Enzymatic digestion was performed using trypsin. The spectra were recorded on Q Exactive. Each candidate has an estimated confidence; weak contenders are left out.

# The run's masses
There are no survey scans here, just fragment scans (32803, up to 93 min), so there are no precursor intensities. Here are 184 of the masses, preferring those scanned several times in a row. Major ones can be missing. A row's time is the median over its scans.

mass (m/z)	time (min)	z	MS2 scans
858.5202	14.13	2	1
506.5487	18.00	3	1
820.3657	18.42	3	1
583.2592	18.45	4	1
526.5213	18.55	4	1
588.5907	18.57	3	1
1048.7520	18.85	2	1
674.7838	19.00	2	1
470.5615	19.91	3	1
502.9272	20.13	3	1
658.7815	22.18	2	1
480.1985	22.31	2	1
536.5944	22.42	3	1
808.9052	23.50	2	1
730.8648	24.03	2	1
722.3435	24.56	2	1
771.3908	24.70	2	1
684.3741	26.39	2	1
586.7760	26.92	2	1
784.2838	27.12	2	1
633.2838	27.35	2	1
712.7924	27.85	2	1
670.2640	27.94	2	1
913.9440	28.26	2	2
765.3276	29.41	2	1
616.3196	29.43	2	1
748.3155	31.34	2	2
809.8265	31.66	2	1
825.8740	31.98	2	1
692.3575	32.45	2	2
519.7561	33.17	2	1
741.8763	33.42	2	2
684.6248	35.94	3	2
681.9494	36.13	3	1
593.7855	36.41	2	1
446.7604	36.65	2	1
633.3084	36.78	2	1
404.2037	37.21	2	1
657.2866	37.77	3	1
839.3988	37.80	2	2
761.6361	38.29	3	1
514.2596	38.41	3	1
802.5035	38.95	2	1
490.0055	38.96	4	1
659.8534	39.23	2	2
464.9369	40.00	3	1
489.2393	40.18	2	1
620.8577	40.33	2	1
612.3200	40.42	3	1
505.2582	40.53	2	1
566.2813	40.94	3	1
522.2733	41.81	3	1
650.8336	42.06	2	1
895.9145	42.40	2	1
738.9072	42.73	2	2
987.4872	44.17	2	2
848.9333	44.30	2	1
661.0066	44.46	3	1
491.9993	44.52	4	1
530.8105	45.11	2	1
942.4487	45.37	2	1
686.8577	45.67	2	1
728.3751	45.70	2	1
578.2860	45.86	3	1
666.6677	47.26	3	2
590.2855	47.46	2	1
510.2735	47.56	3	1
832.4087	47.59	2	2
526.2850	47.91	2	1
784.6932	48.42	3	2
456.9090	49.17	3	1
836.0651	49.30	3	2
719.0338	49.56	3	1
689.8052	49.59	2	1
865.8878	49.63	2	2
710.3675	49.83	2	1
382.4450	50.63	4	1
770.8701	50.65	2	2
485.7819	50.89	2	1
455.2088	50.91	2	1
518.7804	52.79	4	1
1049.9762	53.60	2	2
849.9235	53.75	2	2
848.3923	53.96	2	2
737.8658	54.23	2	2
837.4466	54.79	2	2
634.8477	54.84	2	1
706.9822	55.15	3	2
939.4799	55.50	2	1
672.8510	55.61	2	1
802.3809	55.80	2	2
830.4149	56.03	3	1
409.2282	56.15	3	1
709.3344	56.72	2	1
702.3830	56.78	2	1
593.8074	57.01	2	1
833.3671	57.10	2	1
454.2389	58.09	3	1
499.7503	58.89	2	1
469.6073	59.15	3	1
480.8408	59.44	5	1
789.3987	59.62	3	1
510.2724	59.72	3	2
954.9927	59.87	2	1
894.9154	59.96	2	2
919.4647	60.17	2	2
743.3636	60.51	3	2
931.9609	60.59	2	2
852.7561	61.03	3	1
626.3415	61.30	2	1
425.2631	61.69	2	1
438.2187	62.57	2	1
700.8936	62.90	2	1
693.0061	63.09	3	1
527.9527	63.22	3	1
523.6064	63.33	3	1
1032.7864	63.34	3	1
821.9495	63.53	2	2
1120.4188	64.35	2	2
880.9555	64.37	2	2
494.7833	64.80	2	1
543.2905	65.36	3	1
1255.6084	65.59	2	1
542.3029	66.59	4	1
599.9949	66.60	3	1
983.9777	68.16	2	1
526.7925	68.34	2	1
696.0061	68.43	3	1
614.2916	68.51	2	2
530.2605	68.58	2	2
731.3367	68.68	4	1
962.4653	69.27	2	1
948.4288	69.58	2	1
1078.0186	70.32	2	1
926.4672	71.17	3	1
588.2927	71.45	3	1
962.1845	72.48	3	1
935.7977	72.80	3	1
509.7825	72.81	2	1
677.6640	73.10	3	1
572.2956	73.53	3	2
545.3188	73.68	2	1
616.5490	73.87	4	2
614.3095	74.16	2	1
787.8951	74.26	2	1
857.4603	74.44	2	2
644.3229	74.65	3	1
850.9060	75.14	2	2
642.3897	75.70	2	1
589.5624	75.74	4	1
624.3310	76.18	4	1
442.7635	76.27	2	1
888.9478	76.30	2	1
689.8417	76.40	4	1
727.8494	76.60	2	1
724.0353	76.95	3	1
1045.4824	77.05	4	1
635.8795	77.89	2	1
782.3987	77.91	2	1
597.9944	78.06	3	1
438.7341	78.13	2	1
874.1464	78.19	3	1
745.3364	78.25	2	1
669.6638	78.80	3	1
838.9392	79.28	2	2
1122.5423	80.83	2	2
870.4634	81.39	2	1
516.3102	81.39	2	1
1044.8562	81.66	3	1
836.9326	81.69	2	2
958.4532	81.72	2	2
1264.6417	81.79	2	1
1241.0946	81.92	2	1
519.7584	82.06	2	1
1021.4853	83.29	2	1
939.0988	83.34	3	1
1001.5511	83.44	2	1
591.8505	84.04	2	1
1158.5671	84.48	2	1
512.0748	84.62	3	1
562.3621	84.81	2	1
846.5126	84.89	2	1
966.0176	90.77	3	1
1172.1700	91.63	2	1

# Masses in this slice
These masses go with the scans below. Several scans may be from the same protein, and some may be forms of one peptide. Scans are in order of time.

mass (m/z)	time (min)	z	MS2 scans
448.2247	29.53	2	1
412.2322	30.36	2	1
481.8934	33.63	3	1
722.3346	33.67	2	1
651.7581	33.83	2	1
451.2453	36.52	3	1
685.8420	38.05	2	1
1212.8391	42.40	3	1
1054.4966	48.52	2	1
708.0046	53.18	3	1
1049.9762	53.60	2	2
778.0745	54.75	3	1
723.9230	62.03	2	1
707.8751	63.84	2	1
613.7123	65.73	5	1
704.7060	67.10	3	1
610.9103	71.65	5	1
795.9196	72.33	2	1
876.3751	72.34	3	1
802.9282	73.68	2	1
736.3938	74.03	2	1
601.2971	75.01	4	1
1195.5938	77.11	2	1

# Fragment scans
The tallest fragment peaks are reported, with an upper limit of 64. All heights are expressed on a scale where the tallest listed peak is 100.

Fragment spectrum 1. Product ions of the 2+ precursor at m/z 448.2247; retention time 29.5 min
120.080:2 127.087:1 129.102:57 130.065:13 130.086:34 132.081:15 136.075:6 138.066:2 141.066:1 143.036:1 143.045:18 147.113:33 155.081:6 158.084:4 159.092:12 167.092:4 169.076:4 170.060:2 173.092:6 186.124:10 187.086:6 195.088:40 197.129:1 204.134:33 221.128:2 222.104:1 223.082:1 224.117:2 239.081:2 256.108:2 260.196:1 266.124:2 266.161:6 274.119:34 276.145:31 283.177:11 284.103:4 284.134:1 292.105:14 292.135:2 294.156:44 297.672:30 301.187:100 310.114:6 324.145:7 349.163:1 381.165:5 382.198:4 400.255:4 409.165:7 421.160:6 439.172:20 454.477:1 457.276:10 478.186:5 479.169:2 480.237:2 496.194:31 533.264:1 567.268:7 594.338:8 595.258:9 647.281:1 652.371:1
Peptide matches:
1. DWHGVPGK (confidence 0.99)
Ion assignments: 301.187 [y3], 129.102 [y1-H2O], 294.156 [internal HGV], 195.088 [internal HG], 274.119 [a2], 130.086 [y1-NH3], 204.134 [y2], 147.113 [y1], 496.194 [b4], 297.672 [y6(2+)], 439.172 [b3], 159.092 [imm. W], 283.177 [y3-H2O], 186.124 [y2-H2O], 457.276 [y5], 595.258 [b5], 594.338 [y6], 567.268 [a5], 324.145 [internal WH], 421.160 [b3-H2O], 155.081 [internal PG], 381.165 [internal WHG], 478.186 [b4-H2O], 167.092 [internal HG-CO], 400.255 [y4], 382.198 [y7-NH3(2+)], 284.103 [b2-H2O], 480.237 [internal WHGV], 197.129 [internal VP], 127.087 [internal PG-CO]

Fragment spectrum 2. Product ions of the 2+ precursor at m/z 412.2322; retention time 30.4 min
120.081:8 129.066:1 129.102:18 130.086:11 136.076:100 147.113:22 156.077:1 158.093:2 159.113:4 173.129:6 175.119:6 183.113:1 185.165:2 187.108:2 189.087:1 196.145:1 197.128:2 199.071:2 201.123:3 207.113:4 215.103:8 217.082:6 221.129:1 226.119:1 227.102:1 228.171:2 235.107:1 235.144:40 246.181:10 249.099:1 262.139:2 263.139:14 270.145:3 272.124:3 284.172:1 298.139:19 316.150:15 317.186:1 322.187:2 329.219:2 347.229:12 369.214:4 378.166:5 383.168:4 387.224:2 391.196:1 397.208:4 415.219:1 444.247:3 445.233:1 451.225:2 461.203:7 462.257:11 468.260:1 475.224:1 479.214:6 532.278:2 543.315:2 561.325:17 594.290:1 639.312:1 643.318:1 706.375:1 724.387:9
Peptide matches:
1. VYVDTVK (confidence 0.99)
Ion assignments: 136.076 [imm. Y], 235.144 [a2], 147.113 [y1], 298.139 [internal VDT-H2O], 129.102 [y1-H2O], 561.325 [y5], 316.150 [internal VDT], 263.139 [b2], 347.229 [y3], 462.257 [y4], 130.086 [y1-NH3], 246.181 [y2], 724.387 [y6], 215.103 [internal VD], 217.082 [internal DT], 173.129 [internal TV-CO], 479.214 [internal YVDT], 378.166 [internal YVD], 444.247 [y4-H2O], 201.123 [internal TV], 199.071 [internal DT-H2O], 187.108 [internal VD-CO], 228.171 [y2-H2O], 543.315 [y5-H2O], 329.219 [y3-H2O], 415.219 [internal VDTV], 706.375 [y6-H2O], 445.233 [y4-NH3], 189.087 [internal DT-CO], 183.113 [internal TV-H2O]

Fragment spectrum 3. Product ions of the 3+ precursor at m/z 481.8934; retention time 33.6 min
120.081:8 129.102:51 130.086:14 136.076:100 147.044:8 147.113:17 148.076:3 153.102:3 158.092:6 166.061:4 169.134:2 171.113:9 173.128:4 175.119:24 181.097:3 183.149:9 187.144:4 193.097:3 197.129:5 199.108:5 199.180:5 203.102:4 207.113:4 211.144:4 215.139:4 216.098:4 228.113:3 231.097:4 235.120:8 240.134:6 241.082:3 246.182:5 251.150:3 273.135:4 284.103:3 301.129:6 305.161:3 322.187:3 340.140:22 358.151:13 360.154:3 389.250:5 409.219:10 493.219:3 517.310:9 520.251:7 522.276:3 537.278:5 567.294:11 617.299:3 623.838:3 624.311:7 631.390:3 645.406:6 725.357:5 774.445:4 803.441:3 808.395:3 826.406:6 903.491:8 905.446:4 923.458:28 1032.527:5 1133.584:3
Peptide matches:
1. YGYHPTTSQSFR (confidence 0.95)
Ion assignments: 136.076 [imm. Y], 923.458 [y8], 175.119 [y1], 358.151 [internal GYH], 409.219 [y3], 235.120 [internal HP], 120.081 [imm. F], 520.251 [y4-NH3], 624.311 [y5], 158.092 [y1-NH3], 826.406 [y7], 301.129 [internal YH], 725.357 [y6], 537.278 [y4], 905.446 [y8-H2O], 203.102 [internal TT], 273.135 [internal YH-CO], 216.098 [internal SQ], 322.187 [y2], 193.097 [a2], 305.161 [y2-NH3], 808.395 [y7-H2O]
Likely interfering peptide: TPLTEEEKQTIR (3+, m/z 482.26): 199.108 [b2], 389.250 [y3], 517.310 [y4], 645.406 [y5], 774.445 [y6], 903.491 [y7], 1032.527 [y8], 1133.584 [y9]

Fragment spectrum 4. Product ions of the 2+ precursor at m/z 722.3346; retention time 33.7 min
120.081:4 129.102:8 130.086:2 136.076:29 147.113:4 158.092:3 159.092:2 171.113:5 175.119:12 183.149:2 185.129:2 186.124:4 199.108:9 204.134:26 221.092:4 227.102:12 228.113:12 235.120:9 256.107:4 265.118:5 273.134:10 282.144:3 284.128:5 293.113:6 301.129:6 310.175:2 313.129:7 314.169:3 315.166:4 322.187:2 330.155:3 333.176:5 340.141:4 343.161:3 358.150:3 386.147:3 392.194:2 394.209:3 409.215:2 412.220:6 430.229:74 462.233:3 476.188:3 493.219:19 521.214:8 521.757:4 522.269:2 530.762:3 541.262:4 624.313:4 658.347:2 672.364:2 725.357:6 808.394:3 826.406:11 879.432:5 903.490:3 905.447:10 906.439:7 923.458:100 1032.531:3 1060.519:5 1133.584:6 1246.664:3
The same neutral mass as scan 3, at another charge and at about the same time. Recurring here: that scan's y1, y2, y3, y5, y6, y7 and y8.
Peptide matches:
1. YGYHPTTSQSFR (confidence 0.99)
Ion assignments: 923.458 [y8], 136.076 [imm. Y], 493.219 [a4], 175.119 [y1], 826.406 [y7], 905.447 [y8-H2O], 273.134 [internal YH-CO], 235.120 [internal HP], 199.108 [internal PT], 521.214 [b4], 906.439 [y8-NH3], 725.357 [y6], 301.129 [internal YH], 1060.519 [y9], 171.113 [internal PT-CO], 521.757 [y9-H2O(2+)], 624.313 [y5], 221.092 [b2], 120.081 [imm. F], 808.394 [y7-H2O], 358.150 [internal GYH], 530.762 [y9(2+)], 158.092 [y1-NH3], 462.233 [y8(2+)], 322.187 [y2], 409.215 [y3], 392.194 [y3-NH3]

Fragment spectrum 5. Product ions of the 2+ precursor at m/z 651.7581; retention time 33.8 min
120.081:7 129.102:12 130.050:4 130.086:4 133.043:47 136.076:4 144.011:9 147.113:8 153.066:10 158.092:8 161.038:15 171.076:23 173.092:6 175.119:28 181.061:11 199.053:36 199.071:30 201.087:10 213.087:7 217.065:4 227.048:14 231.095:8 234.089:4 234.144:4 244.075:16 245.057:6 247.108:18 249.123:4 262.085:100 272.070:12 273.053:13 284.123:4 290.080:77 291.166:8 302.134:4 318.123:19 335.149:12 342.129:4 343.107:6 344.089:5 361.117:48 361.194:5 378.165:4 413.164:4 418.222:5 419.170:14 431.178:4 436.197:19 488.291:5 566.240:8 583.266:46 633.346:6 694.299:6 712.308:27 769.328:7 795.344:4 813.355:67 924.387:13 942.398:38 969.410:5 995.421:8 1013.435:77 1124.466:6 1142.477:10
Peptide matches:
1. C[Carbamidomethyl]EAETEFTC[Carbamidomethyl]R (confidence 0.99)
Ion assignments: 262.085 [a2], 1013.435 [y8], 290.080 [b2], 813.355 [y6], 361.117 [b3], 133.043 [a1], 583.266 [y4], 942.398 [y7], 175.119 [y1], 712.308 [y5], 318.123 [y2-NH3], 436.197 [y3], 419.170 [y3-NH3], 924.387 [y7-H2O], 272.070 [b2-H2O], 335.149 [y2], 201.087 [internal EA], 1142.477 [y9], 158.092 [y1-NH3], 566.240 [y4-NH3], 231.095 [internal ET], 995.421 [y8-H2O], 213.087 [internal ET-H2O], 120.081 [imm. F], 1124.466 [y9-H2O], 694.299 [y5-H2O], 173.092 [internal EA-CO], 343.107 [b3-H2O], 302.134 [internal AET], 795.344 [y6-H2O], 249.123 [internal FT], 284.123 [internal AET-H2O], 378.165 [internal TEF], 431.178 [internal EAET]

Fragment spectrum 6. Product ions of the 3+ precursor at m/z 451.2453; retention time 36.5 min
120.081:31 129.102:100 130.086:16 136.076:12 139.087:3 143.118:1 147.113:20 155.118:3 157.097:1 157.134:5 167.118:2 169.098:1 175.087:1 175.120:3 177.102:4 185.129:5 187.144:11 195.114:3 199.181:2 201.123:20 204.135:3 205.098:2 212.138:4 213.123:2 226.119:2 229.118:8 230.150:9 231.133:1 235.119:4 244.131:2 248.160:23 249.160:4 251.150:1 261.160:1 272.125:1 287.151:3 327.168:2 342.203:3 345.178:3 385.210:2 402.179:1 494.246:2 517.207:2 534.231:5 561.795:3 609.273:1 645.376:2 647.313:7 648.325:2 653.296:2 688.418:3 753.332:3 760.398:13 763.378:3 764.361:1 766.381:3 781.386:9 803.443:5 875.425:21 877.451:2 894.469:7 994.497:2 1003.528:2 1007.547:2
Peptide matches:
1. TKDLLFRDDTK (confidence 0.99)
Ion assignments: 129.102 [y1-H2O], 120.081 [imm. F], 248.160 [y2], 147.113 [y1], 130.086 [y1-NH3], 230.150 [b2], 781.386 [y6], 894.469 [y7], 534.231 [internal FRDD], 212.138 [b2-H2O], 342.203 [internal DLL], 763.378 [y6-H2O], 345.178 [b3], 561.795 [y9(2+)], 877.451 [y7-NH3], 213.123 [b2-NH3], 1007.547 [y8], 327.168 [b3-H2O], 231.133 [y2-NH3], 764.361 [y6-NH3]

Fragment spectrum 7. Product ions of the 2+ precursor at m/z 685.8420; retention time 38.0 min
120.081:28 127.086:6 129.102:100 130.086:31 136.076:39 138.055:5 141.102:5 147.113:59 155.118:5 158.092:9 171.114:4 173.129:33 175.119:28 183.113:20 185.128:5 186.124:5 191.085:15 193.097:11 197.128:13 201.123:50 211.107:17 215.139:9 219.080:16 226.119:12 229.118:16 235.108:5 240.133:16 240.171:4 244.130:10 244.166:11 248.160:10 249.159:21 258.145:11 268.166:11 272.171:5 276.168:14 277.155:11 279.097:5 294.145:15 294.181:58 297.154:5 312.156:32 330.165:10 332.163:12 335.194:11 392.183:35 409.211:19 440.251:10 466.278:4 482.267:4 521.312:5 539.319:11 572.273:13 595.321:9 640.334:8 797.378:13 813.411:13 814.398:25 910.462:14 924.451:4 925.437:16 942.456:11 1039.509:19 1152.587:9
Peptide matches:
1. EVTVQSSGTFSTK (confidence 0.99)
Ion assignments: 129.102 [y1-H2O], 147.113 [y1], 201.123 [a2], 312.156 [b3-H2O], 130.086 [y1-NH3], 120.081 [imm. F], 814.398 [y8], 211.107 [b2-H2O], 229.118 [b2], 925.437 [y9-NH3], 797.378 [y8-NH3], 942.456 [y9], 335.194 [y3], 330.165 [b3], 248.160 [y2], 640.334 [y6], 924.451 [y9-H2O], 482.267 [y4]

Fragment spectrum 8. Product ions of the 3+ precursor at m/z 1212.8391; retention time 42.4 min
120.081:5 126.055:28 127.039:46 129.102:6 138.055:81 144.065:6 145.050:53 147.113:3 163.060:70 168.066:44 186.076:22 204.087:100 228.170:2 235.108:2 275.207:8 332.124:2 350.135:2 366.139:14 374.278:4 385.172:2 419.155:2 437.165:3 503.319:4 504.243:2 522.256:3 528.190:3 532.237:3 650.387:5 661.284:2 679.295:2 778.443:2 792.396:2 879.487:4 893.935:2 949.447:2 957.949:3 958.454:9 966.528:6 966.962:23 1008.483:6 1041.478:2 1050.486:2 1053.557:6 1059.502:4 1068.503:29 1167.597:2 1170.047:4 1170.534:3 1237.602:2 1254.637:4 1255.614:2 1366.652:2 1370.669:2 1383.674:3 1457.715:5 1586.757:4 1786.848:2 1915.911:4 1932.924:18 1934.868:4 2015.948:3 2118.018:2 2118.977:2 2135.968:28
Peptide matches:
1. FSDSLESN[Glycan:HexNAc2Hex8]SSTQFEVKK at M+1 (confidence 0.90)
Ion assignments: 204.087 [HexNAc oxonium], 138.055 [HexNAc fragment oxonium], 168.066 [HexNAc-2H2O oxonium], 1068.503 [Y1(2+)], 2135.968 [Y1], 966.962 [Y0(2+)], 186.076 [HexNAc-H2O oxonium], 1932.924 [Y0], 366.139 [HexHexNAc oxonium], 275.207 [y2], 1053.557 [y9], 144.065 [HexNAc fragment oxonium], 129.102 [y1-H2O], 966.528 [y8], 120.081 [imm. F], 650.387 [y5], 374.278 [y3], 1254.637 [y11], 503.319 [y4], 879.487 [y7], 1170.047 [Y2(2+)], 147.113 [y1], 1383.674 [y12], 437.165 [b4], 532.237 [b5-H2O], 528.190 [Hex2HexNAc oxonium], 1366.652 [y12-NH3], 679.295 [b6], 419.155 [b4-H2O], 661.284 [b6-H2O], 332.124 [b3-H2O], 1237.602 [y11-NH3], 350.135 [b3], 792.396 [y14(2+)], 235.108 [b2], 778.443 [y6], 1167.597 [y10], 228.170 [internal VK], 504.243 [internal QFEV]

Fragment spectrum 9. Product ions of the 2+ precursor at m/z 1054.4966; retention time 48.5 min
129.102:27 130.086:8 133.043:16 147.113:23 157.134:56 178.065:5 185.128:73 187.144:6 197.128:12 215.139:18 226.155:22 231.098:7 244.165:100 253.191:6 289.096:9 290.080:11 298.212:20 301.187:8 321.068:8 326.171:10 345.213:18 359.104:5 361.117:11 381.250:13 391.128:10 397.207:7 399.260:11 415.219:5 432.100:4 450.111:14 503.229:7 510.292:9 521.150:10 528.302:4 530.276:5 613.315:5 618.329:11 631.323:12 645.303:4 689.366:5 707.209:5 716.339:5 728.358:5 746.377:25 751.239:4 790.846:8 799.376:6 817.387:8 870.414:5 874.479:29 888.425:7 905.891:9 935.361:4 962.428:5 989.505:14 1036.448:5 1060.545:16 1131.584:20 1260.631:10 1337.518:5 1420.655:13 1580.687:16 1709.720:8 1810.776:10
Peptide matches:
1. AILTEC[Carbamidomethyl]C[Carbamidomethyl]EAADKGAC[Carbamidomethyl]LTPK (confidence 0.99)
Ion assignments: 244.165 [y2], 185.128 [b2], 157.134 [a2], 874.479 [y8], 129.102 [y1-H2O], 147.113 [y1], 226.155 [y2-H2O], 1131.584 [y11], 298.212 [b3], 215.139 [internal LT], 345.213 [y3], 1060.545 [y10], 133.043 [imm. C(cam)], 1580.687 [y14], 989.505 [y9], 450.111 [internal EC[Carbamidomethyl]C[Carbamidomethyl]], 1420.655 [y13], 381.250 [b4-H2O], 197.128 [internal LT-H2O], 618.329 [y5], 361.117 [internal C[Carbamidomethyl]EA], 399.260 [b4], 290.080 [internal EC[Carbamidomethyl]], 521.150 [internal C[Carbamidomethyl]C[Carbamidomethyl]EA], 1810.776 [y16], 1260.631 [y12], 391.128 [internal TEC[Carbamidomethyl]], 289.096 [internal GAC[Carbamidomethyl]], 905.891 [y16(2+)], 510.292 [b5-H2O], 1709.720 [y15], 321.068 [internal C[Carbamidomethyl]C[Carbamidomethyl]], 790.846 [y14(2+)], 130.086 [y1-NH3], 231.098 [internal TE], 187.144 [internal LT-CO], 689.366 [y6], 962.428 [y17(2+)], 432.100 [internal EC[Carbamidomethyl]C[Carbamidomethyl]-H2O], 528.302 [b5]

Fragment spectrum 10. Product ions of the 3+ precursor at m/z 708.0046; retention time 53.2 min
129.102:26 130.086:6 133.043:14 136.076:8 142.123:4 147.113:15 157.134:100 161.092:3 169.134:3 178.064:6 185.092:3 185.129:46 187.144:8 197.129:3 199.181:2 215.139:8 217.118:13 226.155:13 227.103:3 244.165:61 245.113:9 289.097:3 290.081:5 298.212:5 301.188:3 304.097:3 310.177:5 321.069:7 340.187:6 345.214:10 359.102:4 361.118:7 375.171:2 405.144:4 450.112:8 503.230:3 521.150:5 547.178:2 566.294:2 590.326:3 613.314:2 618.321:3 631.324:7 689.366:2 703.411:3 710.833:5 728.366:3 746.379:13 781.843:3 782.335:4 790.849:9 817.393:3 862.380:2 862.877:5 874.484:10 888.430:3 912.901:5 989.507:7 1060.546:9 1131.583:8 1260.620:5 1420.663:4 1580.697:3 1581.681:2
Against scan 9, this peptide measures about 14.01 Da heavier. Shared peaks include that scan's y8, y9, y10, y11, y12, y13, y14 and y14(2+). Moved by the same mass, divided by the ion's charge: that scan's y16(2+) to 912.901.
Peptide matches:
1. AILTE[Methyl]C[Carbamidomethyl]C[Carbamidomethyl]EAADKGAC[Carbamidomethyl]LTPK (confidence 0.90)
Ion assignments: 157.134 [a2], 244.165 [y2], 185.129 [b2], 129.102 [y1-H2O], 147.113 [y1], 133.043 [imm. C(cam)], 217.118 [internal TE[Methyl]-CO], 746.379 [y7], 226.155 [y2-H2O], 874.484 [y8], 345.214 [y3], 245.113 [internal TE[Methyl]], 790.849 [y14(2+)], 1060.546 [y10], 215.139 [internal LT], 1131.583 [y11], 187.144 [internal LT-CO], 450.112 [internal C[Carbamidomethyl]C[Carbamidomethyl]E], 321.069 [internal C[Carbamidomethyl]C[Carbamidomethyl]], 361.118 [internal C[Carbamidomethyl]EA], 989.507 [y9], 130.086 [y1-NH3], 1260.620 [y12], 521.150 [internal C[Carbamidomethyl]C[Carbamidomethyl]EA], 290.081 [internal C[Carbamidomethyl]E], 298.212 [b3], 912.901 [y16(2+)], 710.833 [y13(2+)], 1420.663 [y13], 782.335 [y14-NH3(2+)], 405.144 [internal TE[Methyl]C[Carbamidomethyl]], 618.321 [y5], 1580.697 [y14], 304.097 [internal E[Methyl]C[Carbamidomethyl]], 227.103 [internal TE[Methyl]-H2O], 197.129 [internal LT-H2O], 781.843 [y14-H2O(2+)], 289.097 [internal GAC[Carbamidomethyl]], 862.380 [b7], 375.171 [internal C[Carbamidomethyl]LT], 689.366 [y6], 566.294 [y11(2+)]

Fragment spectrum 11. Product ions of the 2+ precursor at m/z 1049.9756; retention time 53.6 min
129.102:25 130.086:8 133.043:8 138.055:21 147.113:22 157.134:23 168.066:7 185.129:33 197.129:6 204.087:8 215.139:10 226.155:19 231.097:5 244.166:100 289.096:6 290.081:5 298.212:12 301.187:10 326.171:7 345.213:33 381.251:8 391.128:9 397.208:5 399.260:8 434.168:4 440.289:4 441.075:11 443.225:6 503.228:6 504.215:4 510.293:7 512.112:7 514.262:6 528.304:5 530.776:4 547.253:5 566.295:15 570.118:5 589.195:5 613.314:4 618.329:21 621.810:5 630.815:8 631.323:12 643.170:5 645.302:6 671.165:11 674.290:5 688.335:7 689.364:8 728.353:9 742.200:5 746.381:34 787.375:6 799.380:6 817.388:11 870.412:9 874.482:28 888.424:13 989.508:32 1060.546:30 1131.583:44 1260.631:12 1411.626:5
Against scan 9, this peptide measures about 9.04 Da lighter. Shared peaks include scan 9's y3, y5, y6, y8, y9, y10, y11 and y12. Moved by the same mass: that scan's y13 to 1411.626.
Peptide matches:
1. AILTEC[Carbamidomethyl]C[Trioxidation]EAADKGAC[Carbamidomethyl]LTPK (confidence 0.90)
Ion assignments: 244.166 [y2], 1131.583 [y11], 746.381 [y7], 185.129 [b2], 345.213 [y3], 989.508 [y9], 1060.546 [y10], 874.482 [y8], 129.102 [y1-H2O], 157.134 [a2], 147.113 [y1], 618.329 [y5], 226.155 [y2-H2O], 566.295 [y11(2+)], 1260.631 [y12], 298.212 [b3], 441.075 [internal EC[Carbamidomethyl]C[Trioxidation]], 215.139 [internal LT], 391.128 [internal TEC[Carbamidomethyl]], 399.260 [b4], 381.251 [b4-H2O], 689.364 [y6], 130.086 [y1-NH3], 630.815 [y12(2+)], 133.043 [imm. C(cam)], 512.112 [internal C[Carbamidomethyl]C[Trioxidation]EA], 510.293 [b5-H2O], 688.335 [b6], 197.129 [internal LT-H2O], 289.096 [internal GAC[Carbamidomethyl]], 621.810 [y12-H2O(2+)], 528.304 [b5], 1411.626 [y13], 290.081 [internal EC[Carbamidomethyl]], 231.097 [internal TE], 570.118 [internal EC[Carbamidomethyl]C[Trioxidation]E], 530.776 [y10(2+)], 504.215 [internal LTEC[Carbamidomethyl]], 440.289 [y4-H2O]

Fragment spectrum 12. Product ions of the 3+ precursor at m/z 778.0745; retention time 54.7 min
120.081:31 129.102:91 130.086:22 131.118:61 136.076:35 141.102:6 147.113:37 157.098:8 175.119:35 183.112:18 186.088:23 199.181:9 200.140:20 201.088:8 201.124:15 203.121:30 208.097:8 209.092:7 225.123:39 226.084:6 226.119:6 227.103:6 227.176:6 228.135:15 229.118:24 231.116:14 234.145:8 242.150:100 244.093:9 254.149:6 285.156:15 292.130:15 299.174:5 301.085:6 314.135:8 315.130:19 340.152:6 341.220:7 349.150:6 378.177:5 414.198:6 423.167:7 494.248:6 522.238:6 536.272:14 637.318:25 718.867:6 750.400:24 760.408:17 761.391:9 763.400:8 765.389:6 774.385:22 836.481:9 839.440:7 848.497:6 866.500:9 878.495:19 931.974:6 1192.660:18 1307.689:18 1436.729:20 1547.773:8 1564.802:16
Peptide matches:
1. LQVEANIQEDGTGVKLTGTGSSK (confidence 0.99)
Ion assignments: 242.150 [b2], 129.102 [y1-H2O], 225.123 [b2-NH3], 147.113 [y1], 637.318 [y7], 750.400 [y8], 774.385 [y16-NH3(2+)], 130.086 [y1-NH3], 1436.729 [y15], 315.130 [internal EAN], 878.495 [y9], 1192.660 [y13], 1307.689 [y14], 1564.802 [y16], 536.272 [y6], 234.145 [y2], 1547.773 [y16-NH3], 341.220 [b3], 839.440 [y17(2+)], 414.198 [internal VEAN], 718.867 [y15(2+)], 931.974 [y19(2+)], 299.174 [internal ANI]

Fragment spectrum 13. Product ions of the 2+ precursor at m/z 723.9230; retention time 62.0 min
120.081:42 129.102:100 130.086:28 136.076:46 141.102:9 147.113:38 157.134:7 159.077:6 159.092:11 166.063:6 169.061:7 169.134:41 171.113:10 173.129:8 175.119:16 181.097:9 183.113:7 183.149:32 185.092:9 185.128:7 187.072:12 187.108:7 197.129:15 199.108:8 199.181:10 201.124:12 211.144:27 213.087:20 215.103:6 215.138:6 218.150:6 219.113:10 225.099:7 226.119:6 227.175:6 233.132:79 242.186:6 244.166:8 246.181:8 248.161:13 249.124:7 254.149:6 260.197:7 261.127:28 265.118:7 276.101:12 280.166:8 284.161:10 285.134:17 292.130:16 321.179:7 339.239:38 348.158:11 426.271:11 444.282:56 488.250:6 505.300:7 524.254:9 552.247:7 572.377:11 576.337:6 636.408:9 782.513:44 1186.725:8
Peptide matches:
1. M[Oxidation]ISGFIPLKPTVK (confidence 0.99)
Ion assignments: 129.102 [y1-H2O], 233.132 [a2], 444.282 [y4], 782.513 [y7], 120.081 [imm. F], 147.113 [y1], 339.239 [internal PLK], 130.086 [y1-NH3], 261.127 [b2], 292.130 [internal SGF], 197.129 [b2-CH4SO], 348.158 [b3], 426.271 [y4-H2O], 572.377 [y5], 284.161 [b3-CH4SO], 636.408 [internal PLKPTV], 524.254 [a5], 246.181 [y2], 1186.725 [y11], 552.247 [b5], 488.250 [b5-CH4SO]

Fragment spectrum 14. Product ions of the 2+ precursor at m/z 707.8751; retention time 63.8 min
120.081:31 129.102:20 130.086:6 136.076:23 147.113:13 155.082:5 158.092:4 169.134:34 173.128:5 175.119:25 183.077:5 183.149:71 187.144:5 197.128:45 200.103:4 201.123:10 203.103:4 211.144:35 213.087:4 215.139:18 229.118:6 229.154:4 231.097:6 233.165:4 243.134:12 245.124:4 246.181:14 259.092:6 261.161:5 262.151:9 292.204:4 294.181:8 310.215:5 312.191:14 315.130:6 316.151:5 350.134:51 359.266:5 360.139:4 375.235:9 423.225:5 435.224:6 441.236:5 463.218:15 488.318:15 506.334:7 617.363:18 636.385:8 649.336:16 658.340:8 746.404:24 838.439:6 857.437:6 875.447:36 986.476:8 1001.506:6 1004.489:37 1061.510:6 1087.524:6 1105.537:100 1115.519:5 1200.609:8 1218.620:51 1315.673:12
Peptide matches:
1. VPLTEEEELLSR (confidence 0.99)
Ion assignments: 1105.537 [y9], 183.149 [internal PL-CO], 1218.620 [y10], 197.128 [b2], 1004.489 [y8], 875.447 [y7], 211.144 [internal PL], 169.134 [a2], 175.119 [y1], 746.404 [y6], 215.139 [internal LT], 617.363 [y5], 649.336 [y11-H2O(2+)], 488.318 [y4], 312.191 [internal PLT], 243.134 [internal EL], 1315.673 [y11], 201.123 [internal LS], 262.151 [y2], 375.235 [y3], 294.181 [internal PLT-H2O], 986.476 [y8-H2O], 658.340 [y11(2+)], 1200.609 [y10-H2O], 1087.524 [y9-H2O], 857.437 [y7-H2O], 259.092 [internal EE], 231.097 [internal TE], 441.236 [internal PLTE], 173.128 [internal LS-CO], 187.144 [internal LT-CO], 310.215 [b3], 213.087 [internal TE-H2O], 360.139 [internal TEE], 245.124 [y2-NH3], 203.103 [internal TE-CO], 158.092 [y1-NH3], 292.204 [b3-H2O]

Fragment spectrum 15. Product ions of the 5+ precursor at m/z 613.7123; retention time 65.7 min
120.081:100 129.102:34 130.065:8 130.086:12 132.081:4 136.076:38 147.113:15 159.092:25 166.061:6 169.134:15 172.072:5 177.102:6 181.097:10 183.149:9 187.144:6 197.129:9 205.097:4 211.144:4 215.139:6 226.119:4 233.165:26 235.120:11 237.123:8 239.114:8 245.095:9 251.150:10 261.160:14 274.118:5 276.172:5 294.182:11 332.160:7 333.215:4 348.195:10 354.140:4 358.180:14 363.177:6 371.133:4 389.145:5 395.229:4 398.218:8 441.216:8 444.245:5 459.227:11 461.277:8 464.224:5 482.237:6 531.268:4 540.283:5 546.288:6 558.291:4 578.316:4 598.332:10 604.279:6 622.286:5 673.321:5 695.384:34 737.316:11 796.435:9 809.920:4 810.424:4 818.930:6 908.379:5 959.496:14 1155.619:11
Peptide matches:
1. M[Oxidation]PITYDNGFLFIHTDKPVYTPHQSVK (confidence 0.99)
Ion assignments: 120.081 [imm. F], 136.076 [imm. Y], 129.102 [y1-H2O], 695.384 [y6], 233.165 [internal FL-CO], 169.134 [internal PV-CO], 147.113 [y1], 261.160 [internal FL], 358.180 [b3], 959.496 [y8], 130.086 [y1-NH3], 737.316 [b6], 459.227 [b4], 235.120 [internal PH], 1155.619 [y10], 294.182 [b3-CH4SO], 348.195 [y6(2+)], 251.150 [internal IH], 598.332 [y5], 181.097 [b2-CH4SO], 245.095 [b2], 796.435 [y7], 197.129 [internal PV], 183.149 [internal PI-CO], 441.216 [b4-H2O], 461.277 [y4], 239.114 [internal HT], 398.218 [internal FIH], 546.288 [y14(3+)], 482.237 [internal HTDK], 604.279 [b5-H2O], 363.177 [internal PHQ], 818.930 [y14(2+)], 177.102 [internal GF-CO], 187.144 [internal IT-CO], 215.139 [internal IT], 908.379 [b8], 464.224 [internal TPHQ], 172.072 [internal NG], 622.286 [b5], 444.245 [y4-NH3], 673.321 [b6-CH4SO], 354.140 [internal HTD], 578.316 [y10(2+)], 205.097 [internal GF], 333.215 [y3], 810.424 [y14-NH3(2+)], 211.144 [internal PI], 395.229 [b4-CH4SO], 558.291 [b5-CH4SO], 809.920 [y14-H2O(2+)]

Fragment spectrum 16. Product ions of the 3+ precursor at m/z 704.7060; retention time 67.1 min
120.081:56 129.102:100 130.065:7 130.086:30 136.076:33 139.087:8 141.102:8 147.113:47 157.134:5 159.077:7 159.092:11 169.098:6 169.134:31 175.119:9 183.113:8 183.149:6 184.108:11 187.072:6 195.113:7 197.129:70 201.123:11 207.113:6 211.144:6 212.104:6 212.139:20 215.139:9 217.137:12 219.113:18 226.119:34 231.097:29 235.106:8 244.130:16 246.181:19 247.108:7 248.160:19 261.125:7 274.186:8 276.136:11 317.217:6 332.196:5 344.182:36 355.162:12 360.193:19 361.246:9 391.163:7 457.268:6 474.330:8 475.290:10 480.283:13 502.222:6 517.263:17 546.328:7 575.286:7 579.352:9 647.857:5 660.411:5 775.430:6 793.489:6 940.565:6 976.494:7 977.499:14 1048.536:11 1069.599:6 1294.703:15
Peptide matches:
1. M[Oxidation]KDAIDKPQEFTIVSFVK (confidence 0.99)
Ion assignments: 129.102 [y1-H2O], 197.129 [y3(2+)], 120.081 [imm. F], 147.113 [y1], 130.086 [y1-NH3], 212.139 [b2-CH4SO], 246.181 [y2], 1294.703 [y11], 480.283 [y4], 355.162 [internal PQE], 276.136 [b2], 579.352 [y5], 391.163 [b3], 575.286 [b5], 1069.599 [y9], 793.489 [y7], 647.857 [y11(2+)]

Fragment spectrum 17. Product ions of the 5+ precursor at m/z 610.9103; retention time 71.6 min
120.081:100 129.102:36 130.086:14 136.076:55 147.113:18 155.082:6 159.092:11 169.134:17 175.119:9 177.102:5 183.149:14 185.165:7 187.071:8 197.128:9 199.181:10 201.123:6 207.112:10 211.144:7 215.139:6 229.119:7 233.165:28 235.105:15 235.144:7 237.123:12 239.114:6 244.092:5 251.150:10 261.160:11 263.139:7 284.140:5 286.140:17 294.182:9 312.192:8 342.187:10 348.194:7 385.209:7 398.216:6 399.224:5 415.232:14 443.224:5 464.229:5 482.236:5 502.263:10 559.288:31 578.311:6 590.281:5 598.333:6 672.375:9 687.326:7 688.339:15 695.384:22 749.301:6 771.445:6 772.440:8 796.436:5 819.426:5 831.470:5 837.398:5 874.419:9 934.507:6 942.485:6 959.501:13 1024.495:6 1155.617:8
Peptide matches:
1. MPITYDN[Deamidated]GFLFIHTDKPVYTPHQSVK at M+1 (confidence 0.85)
2. MPITYDNGFLFIHTDKPVYTPHQSVK at M+2 (confidence 0.05)
Either deamidation, or the instrument picked a heavier isotope.
Ion assignments under the best match: 120.081 [imm. F], 136.076 [imm. Y], 129.102 [y1-H2O], 695.384 [y6], 147.113 [y1], 130.086 [y1-NH3], 959.501 [y8], 342.187 [b3], 294.182 [internal PIT-H2O], 312.192 [internal PIT], 1155.617 [y10], 348.194 [y6(2+)], 598.333 [y5], 942.485 [y8-NH3], 578.311 [y10(2+)], 464.229 [internal TPHQ], 590.281 [internal PITYD], 482.236 [internal HTDK], 796.436 [y7], 443.224 [b4]

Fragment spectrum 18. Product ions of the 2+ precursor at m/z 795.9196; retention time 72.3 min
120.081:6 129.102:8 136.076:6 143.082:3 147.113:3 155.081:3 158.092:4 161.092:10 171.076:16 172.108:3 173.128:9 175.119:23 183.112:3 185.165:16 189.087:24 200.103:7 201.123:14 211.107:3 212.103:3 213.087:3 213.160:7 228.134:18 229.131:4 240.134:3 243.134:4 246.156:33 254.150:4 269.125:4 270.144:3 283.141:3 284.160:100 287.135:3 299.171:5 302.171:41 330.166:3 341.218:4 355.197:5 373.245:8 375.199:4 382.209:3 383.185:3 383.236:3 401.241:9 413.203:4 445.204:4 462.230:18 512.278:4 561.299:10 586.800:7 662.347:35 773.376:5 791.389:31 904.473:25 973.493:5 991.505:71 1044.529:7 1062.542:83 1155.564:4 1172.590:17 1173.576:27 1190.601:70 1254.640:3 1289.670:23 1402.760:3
Peptide matches:
1. TSLVQASLETVSEAR (confidence 0.99)
Ion assignments: 284.160 [b3-H2O], 1062.542 [y10], 991.505 [y9], 1190.601 [y11], 302.171 [b3], 662.347 [y6], 246.156 [y2], 791.389 [y7], 1173.576 [y11-NH3], 904.473 [y8], 189.087 [b2], 175.119 [y1], 1289.670 [y12], 462.230 [y4], 228.134 [internal VQ], 1172.590 [y11-H2O], 171.076 [b2-H2O], 185.165 [internal LV-CO], 201.123 [internal SL], 161.092 [a2], 561.299 [y5], 401.241 [b4], 173.128 [internal SL-CO], 373.245 [a4], 1044.529 [y10-H2O], 200.103 [internal QA], 213.160 [internal LV], 586.800 [y11-H2O(2+)], 973.493 [y9-H2O], 299.171 [internal VQA], 773.376 [y7-H2O], 375.199 [y3], 229.131 [y2-NH3], 269.125 [internal QAS-H2O], 341.218 [internal LVQ], 243.134 [internal LE], 445.204 [y4-NH3], 158.092 [y1-NH3], 172.108 [internal QA-CO], 183.112 [internal SL-H2O], 330.166 [internal SLE], 287.135 [internal QAS], 1402.760 [y13]

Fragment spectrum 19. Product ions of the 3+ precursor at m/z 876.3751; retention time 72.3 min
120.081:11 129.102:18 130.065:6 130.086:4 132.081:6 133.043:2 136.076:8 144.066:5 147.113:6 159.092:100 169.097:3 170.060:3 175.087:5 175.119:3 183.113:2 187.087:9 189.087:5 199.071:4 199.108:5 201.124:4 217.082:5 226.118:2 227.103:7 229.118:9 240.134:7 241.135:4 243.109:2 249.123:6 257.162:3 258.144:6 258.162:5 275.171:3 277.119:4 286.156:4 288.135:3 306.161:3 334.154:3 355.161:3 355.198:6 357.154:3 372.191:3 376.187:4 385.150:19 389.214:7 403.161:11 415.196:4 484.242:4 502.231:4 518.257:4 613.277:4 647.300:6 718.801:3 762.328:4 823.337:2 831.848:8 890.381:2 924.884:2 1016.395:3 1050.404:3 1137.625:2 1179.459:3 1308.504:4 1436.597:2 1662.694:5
Peptide matches:
1. DTWVEFWPEKEEC[Carbamidomethyl]QDEENQK at M+1 (confidence 0.99)
Ion assignments: 159.092 [imm. W], 385.150 [b3-H2O], 129.102 [y1-H2O], 403.161 [b3], 120.081 [imm. F], 229.118 [internal VE], 831.848 [y13(2+)], 227.103 [internal PE], 389.214 [y3], 147.113 [y1], 355.198 [internal PEK], 249.123 [internal EF-CO], 647.300 [y5], 258.144 [y2-NH3], 1662.694 [y13], 189.087 [a2], 217.082 [b2], 258.162 [internal WV-CO], 199.108 [internal PE-CO], 1308.504 [y10], 201.124 [internal VE-CO], 762.328 [y6], 277.119 [internal EF], 484.242 [internal PEKE], 130.086 [y1-NH3], 502.231 [b4], 415.196 [internal WVE], 286.156 [internal WV], 518.257 [y4], 199.071 [b2-H2O], 376.187 [internal VEF], 718.801 [y11(2+)], 288.135 [internal TW], 306.161 [internal FW-CO], 1179.459 [y9], 257.162 [y2-H2O], 372.191 [y3-NH3], 275.171 [y2], 334.154 [internal FW], 823.337 [y13-NH3(2+)], 243.109 [internal NQ], 1436.597 [y11], 133.043 [imm. C(cam)], 924.884 [y14(2+)], 890.381 [y7]

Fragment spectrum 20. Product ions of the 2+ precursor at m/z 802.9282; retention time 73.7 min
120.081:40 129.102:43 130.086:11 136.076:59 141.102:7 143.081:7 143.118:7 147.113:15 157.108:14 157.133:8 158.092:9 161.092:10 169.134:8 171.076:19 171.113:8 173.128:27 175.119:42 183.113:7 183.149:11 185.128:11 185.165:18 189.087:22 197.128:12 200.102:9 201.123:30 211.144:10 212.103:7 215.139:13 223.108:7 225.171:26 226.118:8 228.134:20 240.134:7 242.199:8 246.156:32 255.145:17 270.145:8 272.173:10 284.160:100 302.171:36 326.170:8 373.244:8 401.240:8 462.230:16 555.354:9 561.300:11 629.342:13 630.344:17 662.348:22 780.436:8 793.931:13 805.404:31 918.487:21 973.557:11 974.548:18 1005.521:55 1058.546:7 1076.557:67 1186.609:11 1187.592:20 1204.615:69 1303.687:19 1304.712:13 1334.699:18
Compared with scan 18, this peptide measures about 14.02 Da heavier. Recurring here: that scan's b2, b3, b4, y1, y2, y4, y5 and y6. Shifted by that mass: scan 18's y7 to 805.404, y8 to 918.487, y9 to 1005.521, y10 to 1076.557, y11 to 1204.615.
Peptide matches:
1. TSLVQASLE[Methyl]TVSEAR (confidence 0.90)
Ion assignments: 284.160 [b3-H2O], 1204.615 [y11], 1076.557 [y10], 1005.521 [y9], 175.119 [y1], 302.171 [b3], 246.156 [y2], 805.404 [y7], 201.123 [internal SL], 173.128 [internal SL-CO], 662.348 [y6], 189.087 [b2], 918.487 [y8], 1187.592 [y11-NH3], 228.134 [internal VQ], 1303.687 [y12], 171.076 [b2-H2O], 462.230 [y4], 157.108 [y1-H2O], 561.300 [y5], 1186.609 [y11-H2O], 161.092 [a2], 158.092 [y1-NH3], 200.102 [internal QA], 373.244 [a4], 401.240 [b4], 1058.546 [y10-H2O], 183.113 [internal SL-H2O]

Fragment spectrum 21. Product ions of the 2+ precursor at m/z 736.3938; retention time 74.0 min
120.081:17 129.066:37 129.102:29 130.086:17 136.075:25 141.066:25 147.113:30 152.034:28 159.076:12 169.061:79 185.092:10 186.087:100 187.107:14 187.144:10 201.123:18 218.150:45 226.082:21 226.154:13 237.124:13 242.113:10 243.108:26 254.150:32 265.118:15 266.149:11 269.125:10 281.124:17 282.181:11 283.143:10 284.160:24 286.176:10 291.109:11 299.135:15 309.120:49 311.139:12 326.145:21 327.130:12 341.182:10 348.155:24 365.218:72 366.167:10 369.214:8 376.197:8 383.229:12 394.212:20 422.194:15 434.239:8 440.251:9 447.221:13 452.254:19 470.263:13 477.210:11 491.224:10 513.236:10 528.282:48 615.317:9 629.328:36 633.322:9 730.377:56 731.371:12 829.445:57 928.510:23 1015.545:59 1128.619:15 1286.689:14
Peptide matches:
1. GQGTLSVVTTYFAK (confidence 0.99)
Ion assignments: 186.087 [b2], 169.061 [b2-NH3], 365.218 [y3], 1015.545 [y9], 829.445 [y7], 730.377 [y6], 528.282 [y4], 218.150 [y2], 629.328 [y5], 147.113 [y1], 129.102 [y1-H2O], 243.108 [b3], 141.066 [internal GT-H2O], 136.075 [imm. Y], 348.155 [internal TTY-H2O], 928.510 [y8], 226.082 [b3-NH3], 326.145 [b4-H2O], 201.123 [y2-NH3], 130.086 [y1-NH3], 120.081 [imm. F], 1128.619 [y10], 265.118 [internal TY], 187.107 [internal SV], 1286.689 [y12], 237.124 [internal TY-CO], 159.076 [internal GT], 311.139 [internal YF], 327.130 [b4-NH3], 366.167 [internal TTY], 513.236 [internal TTYF], 286.176 [internal SVV], 283.143 [internal YF-CO]

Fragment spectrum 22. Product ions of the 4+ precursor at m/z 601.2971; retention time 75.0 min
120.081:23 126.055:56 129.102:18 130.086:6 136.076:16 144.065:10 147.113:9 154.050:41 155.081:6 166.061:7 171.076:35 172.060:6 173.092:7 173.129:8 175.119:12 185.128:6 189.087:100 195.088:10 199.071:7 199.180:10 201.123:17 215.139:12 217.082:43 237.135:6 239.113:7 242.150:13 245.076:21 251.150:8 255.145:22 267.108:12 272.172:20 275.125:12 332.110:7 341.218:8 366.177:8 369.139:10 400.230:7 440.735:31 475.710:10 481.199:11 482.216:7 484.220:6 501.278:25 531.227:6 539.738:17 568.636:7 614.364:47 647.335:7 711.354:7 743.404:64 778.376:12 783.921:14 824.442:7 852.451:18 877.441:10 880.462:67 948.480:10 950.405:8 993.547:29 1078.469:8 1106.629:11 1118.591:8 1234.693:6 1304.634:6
Peptide matches:
1. SEDEVHHGFQQLLHELTQPR at M+2 (confidence 0.99)
Ion assignments: 189.087 [a2], 880.462 [y7], 743.404 [y6], 614.364 [y5], 217.082 [b2], 440.735 [y7(2+)], 993.547 [y8], 501.278 [y4], 120.081 [imm. F], 255.145 [y2-NH3], 245.076 [internal ED], 272.172 [y2], 852.451 [y14(2+)], 783.921 [y13(2+)], 242.150 [internal QL], 267.108 [internal HE], 175.119 [y1], 215.139 [internal LT], 275.125 [internal HH], 1106.629 [y9], 195.088 [internal HG], 251.150 [internal LH], 366.177 [internal EVH], 332.110 [b3], 239.113 [internal HE-CO], 400.230 [y3], 199.071 [b2-H2O], 568.636 [y14(3+)], 237.135 [internal VH], 1234.693 [y10]

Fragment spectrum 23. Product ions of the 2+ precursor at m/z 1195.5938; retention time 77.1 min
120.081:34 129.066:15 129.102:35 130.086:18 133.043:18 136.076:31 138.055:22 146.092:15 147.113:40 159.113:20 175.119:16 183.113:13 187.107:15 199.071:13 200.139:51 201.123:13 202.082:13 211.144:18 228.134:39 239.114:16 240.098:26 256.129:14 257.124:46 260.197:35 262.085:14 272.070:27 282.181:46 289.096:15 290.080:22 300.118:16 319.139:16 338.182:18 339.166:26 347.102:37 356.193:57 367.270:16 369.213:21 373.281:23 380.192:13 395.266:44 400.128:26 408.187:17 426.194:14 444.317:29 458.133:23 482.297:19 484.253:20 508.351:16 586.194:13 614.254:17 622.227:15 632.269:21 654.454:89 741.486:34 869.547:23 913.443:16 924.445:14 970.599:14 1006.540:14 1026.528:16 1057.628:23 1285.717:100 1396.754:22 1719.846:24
Peptide matches:
1. NLQQC[Carbamidomethyl]EGFQPMSTGASPLALIK (confidence 0.99)
Ion assignments: 1285.717 [y13], 654.454 [y6], 356.193 [b3], 200.139 [a2], 257.124 [internal QQ], 282.181 [internal PLA], 395.266 [internal PLAL], 147.113 [y1], 228.134 [b2], 347.102 [internal C[Carbamidomethyl]EG], 129.102 [y1-H2O], 260.197 [y2], 741.486 [y7], 120.081 [imm. F], 444.317 [y4], 272.070 [internal C[Carbamidomethyl]E-H2O], 339.166 [b3-NH3], 373.281 [y3], 1057.628 [y11], 869.547 [y9], 290.080 [internal C[Carbamidomethyl]E], 1396.754 [y14-NH3], 369.213 [internal ASPL], 484.253 [b4], 211.144 [internal PL], 338.182 [b3-H2O], 133.043 [imm. C(cam)], 130.086 [y1-NH3], 508.351 [internal PLALI], 129.066 [internal GA], 289.096 [internal QC[Carbamidomethyl]], 256.129 [internal ASP], 970.599 [y10], 262.085 [internal C[Carbamidomethyl]E-CO]

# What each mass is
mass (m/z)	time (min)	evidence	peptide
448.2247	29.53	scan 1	DWHGVPGK
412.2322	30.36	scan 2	VYVDTVK
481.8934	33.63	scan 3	YGYHPTTSQSFR
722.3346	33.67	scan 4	YGYHPTTSQSFR
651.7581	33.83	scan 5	C[Carbamidomethyl]EAETEFTC[Carbamidomethyl]R
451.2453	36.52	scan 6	TKDLLFRDDTK
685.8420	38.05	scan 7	EVTVQSSGTFSTK
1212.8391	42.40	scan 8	FSDSLESN[Glycan:HexNAc2Hex8]SSTQFEVKK at M+1
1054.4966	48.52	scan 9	AILTEC[Carbamidomethyl]C[Carbamidomethyl]EAADKGAC[Carbamidomethyl]LTPK
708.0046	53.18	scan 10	AILTE[Methyl]C[Carbamidomethyl]C[Carbamidomethyl]EAADKGAC[Carbamidomethyl]LTPK
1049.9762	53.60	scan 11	AILTEC[Carbamidomethyl]C[Trioxidation]EAADKGAC[Carbamidomethyl]LTPK
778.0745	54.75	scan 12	LQVEANIQEDGTGVKLTGTGSSK
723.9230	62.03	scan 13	M[Oxidation]ISGFIPLKPTVK
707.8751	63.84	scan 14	VPLTEEEELLSR
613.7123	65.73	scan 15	M[Oxidation]PITYDNGFLFIHTDKPVYTPHQSVK
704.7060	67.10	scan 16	M[Oxidation]KDAIDKPQEFTIVSFVK
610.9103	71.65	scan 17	MPITYDN[Deamidated]GFLFIHTDKPVYTPHQSVK at M+1
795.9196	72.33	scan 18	TSLVQASLETVSEAR
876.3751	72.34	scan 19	DTWVEFWPEKEEC[Carbamidomethyl]QDEENQK at M+1
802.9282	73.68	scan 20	TSLVQASLE[Methyl]TVSEAR
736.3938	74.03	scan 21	GQGTLSVVTTYFAK
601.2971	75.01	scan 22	SEDEVHHGFQQLLHELTQPR at M+2
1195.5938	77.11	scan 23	NLQQC[Carbamidomethyl]EGFQPMSTGASPLALIK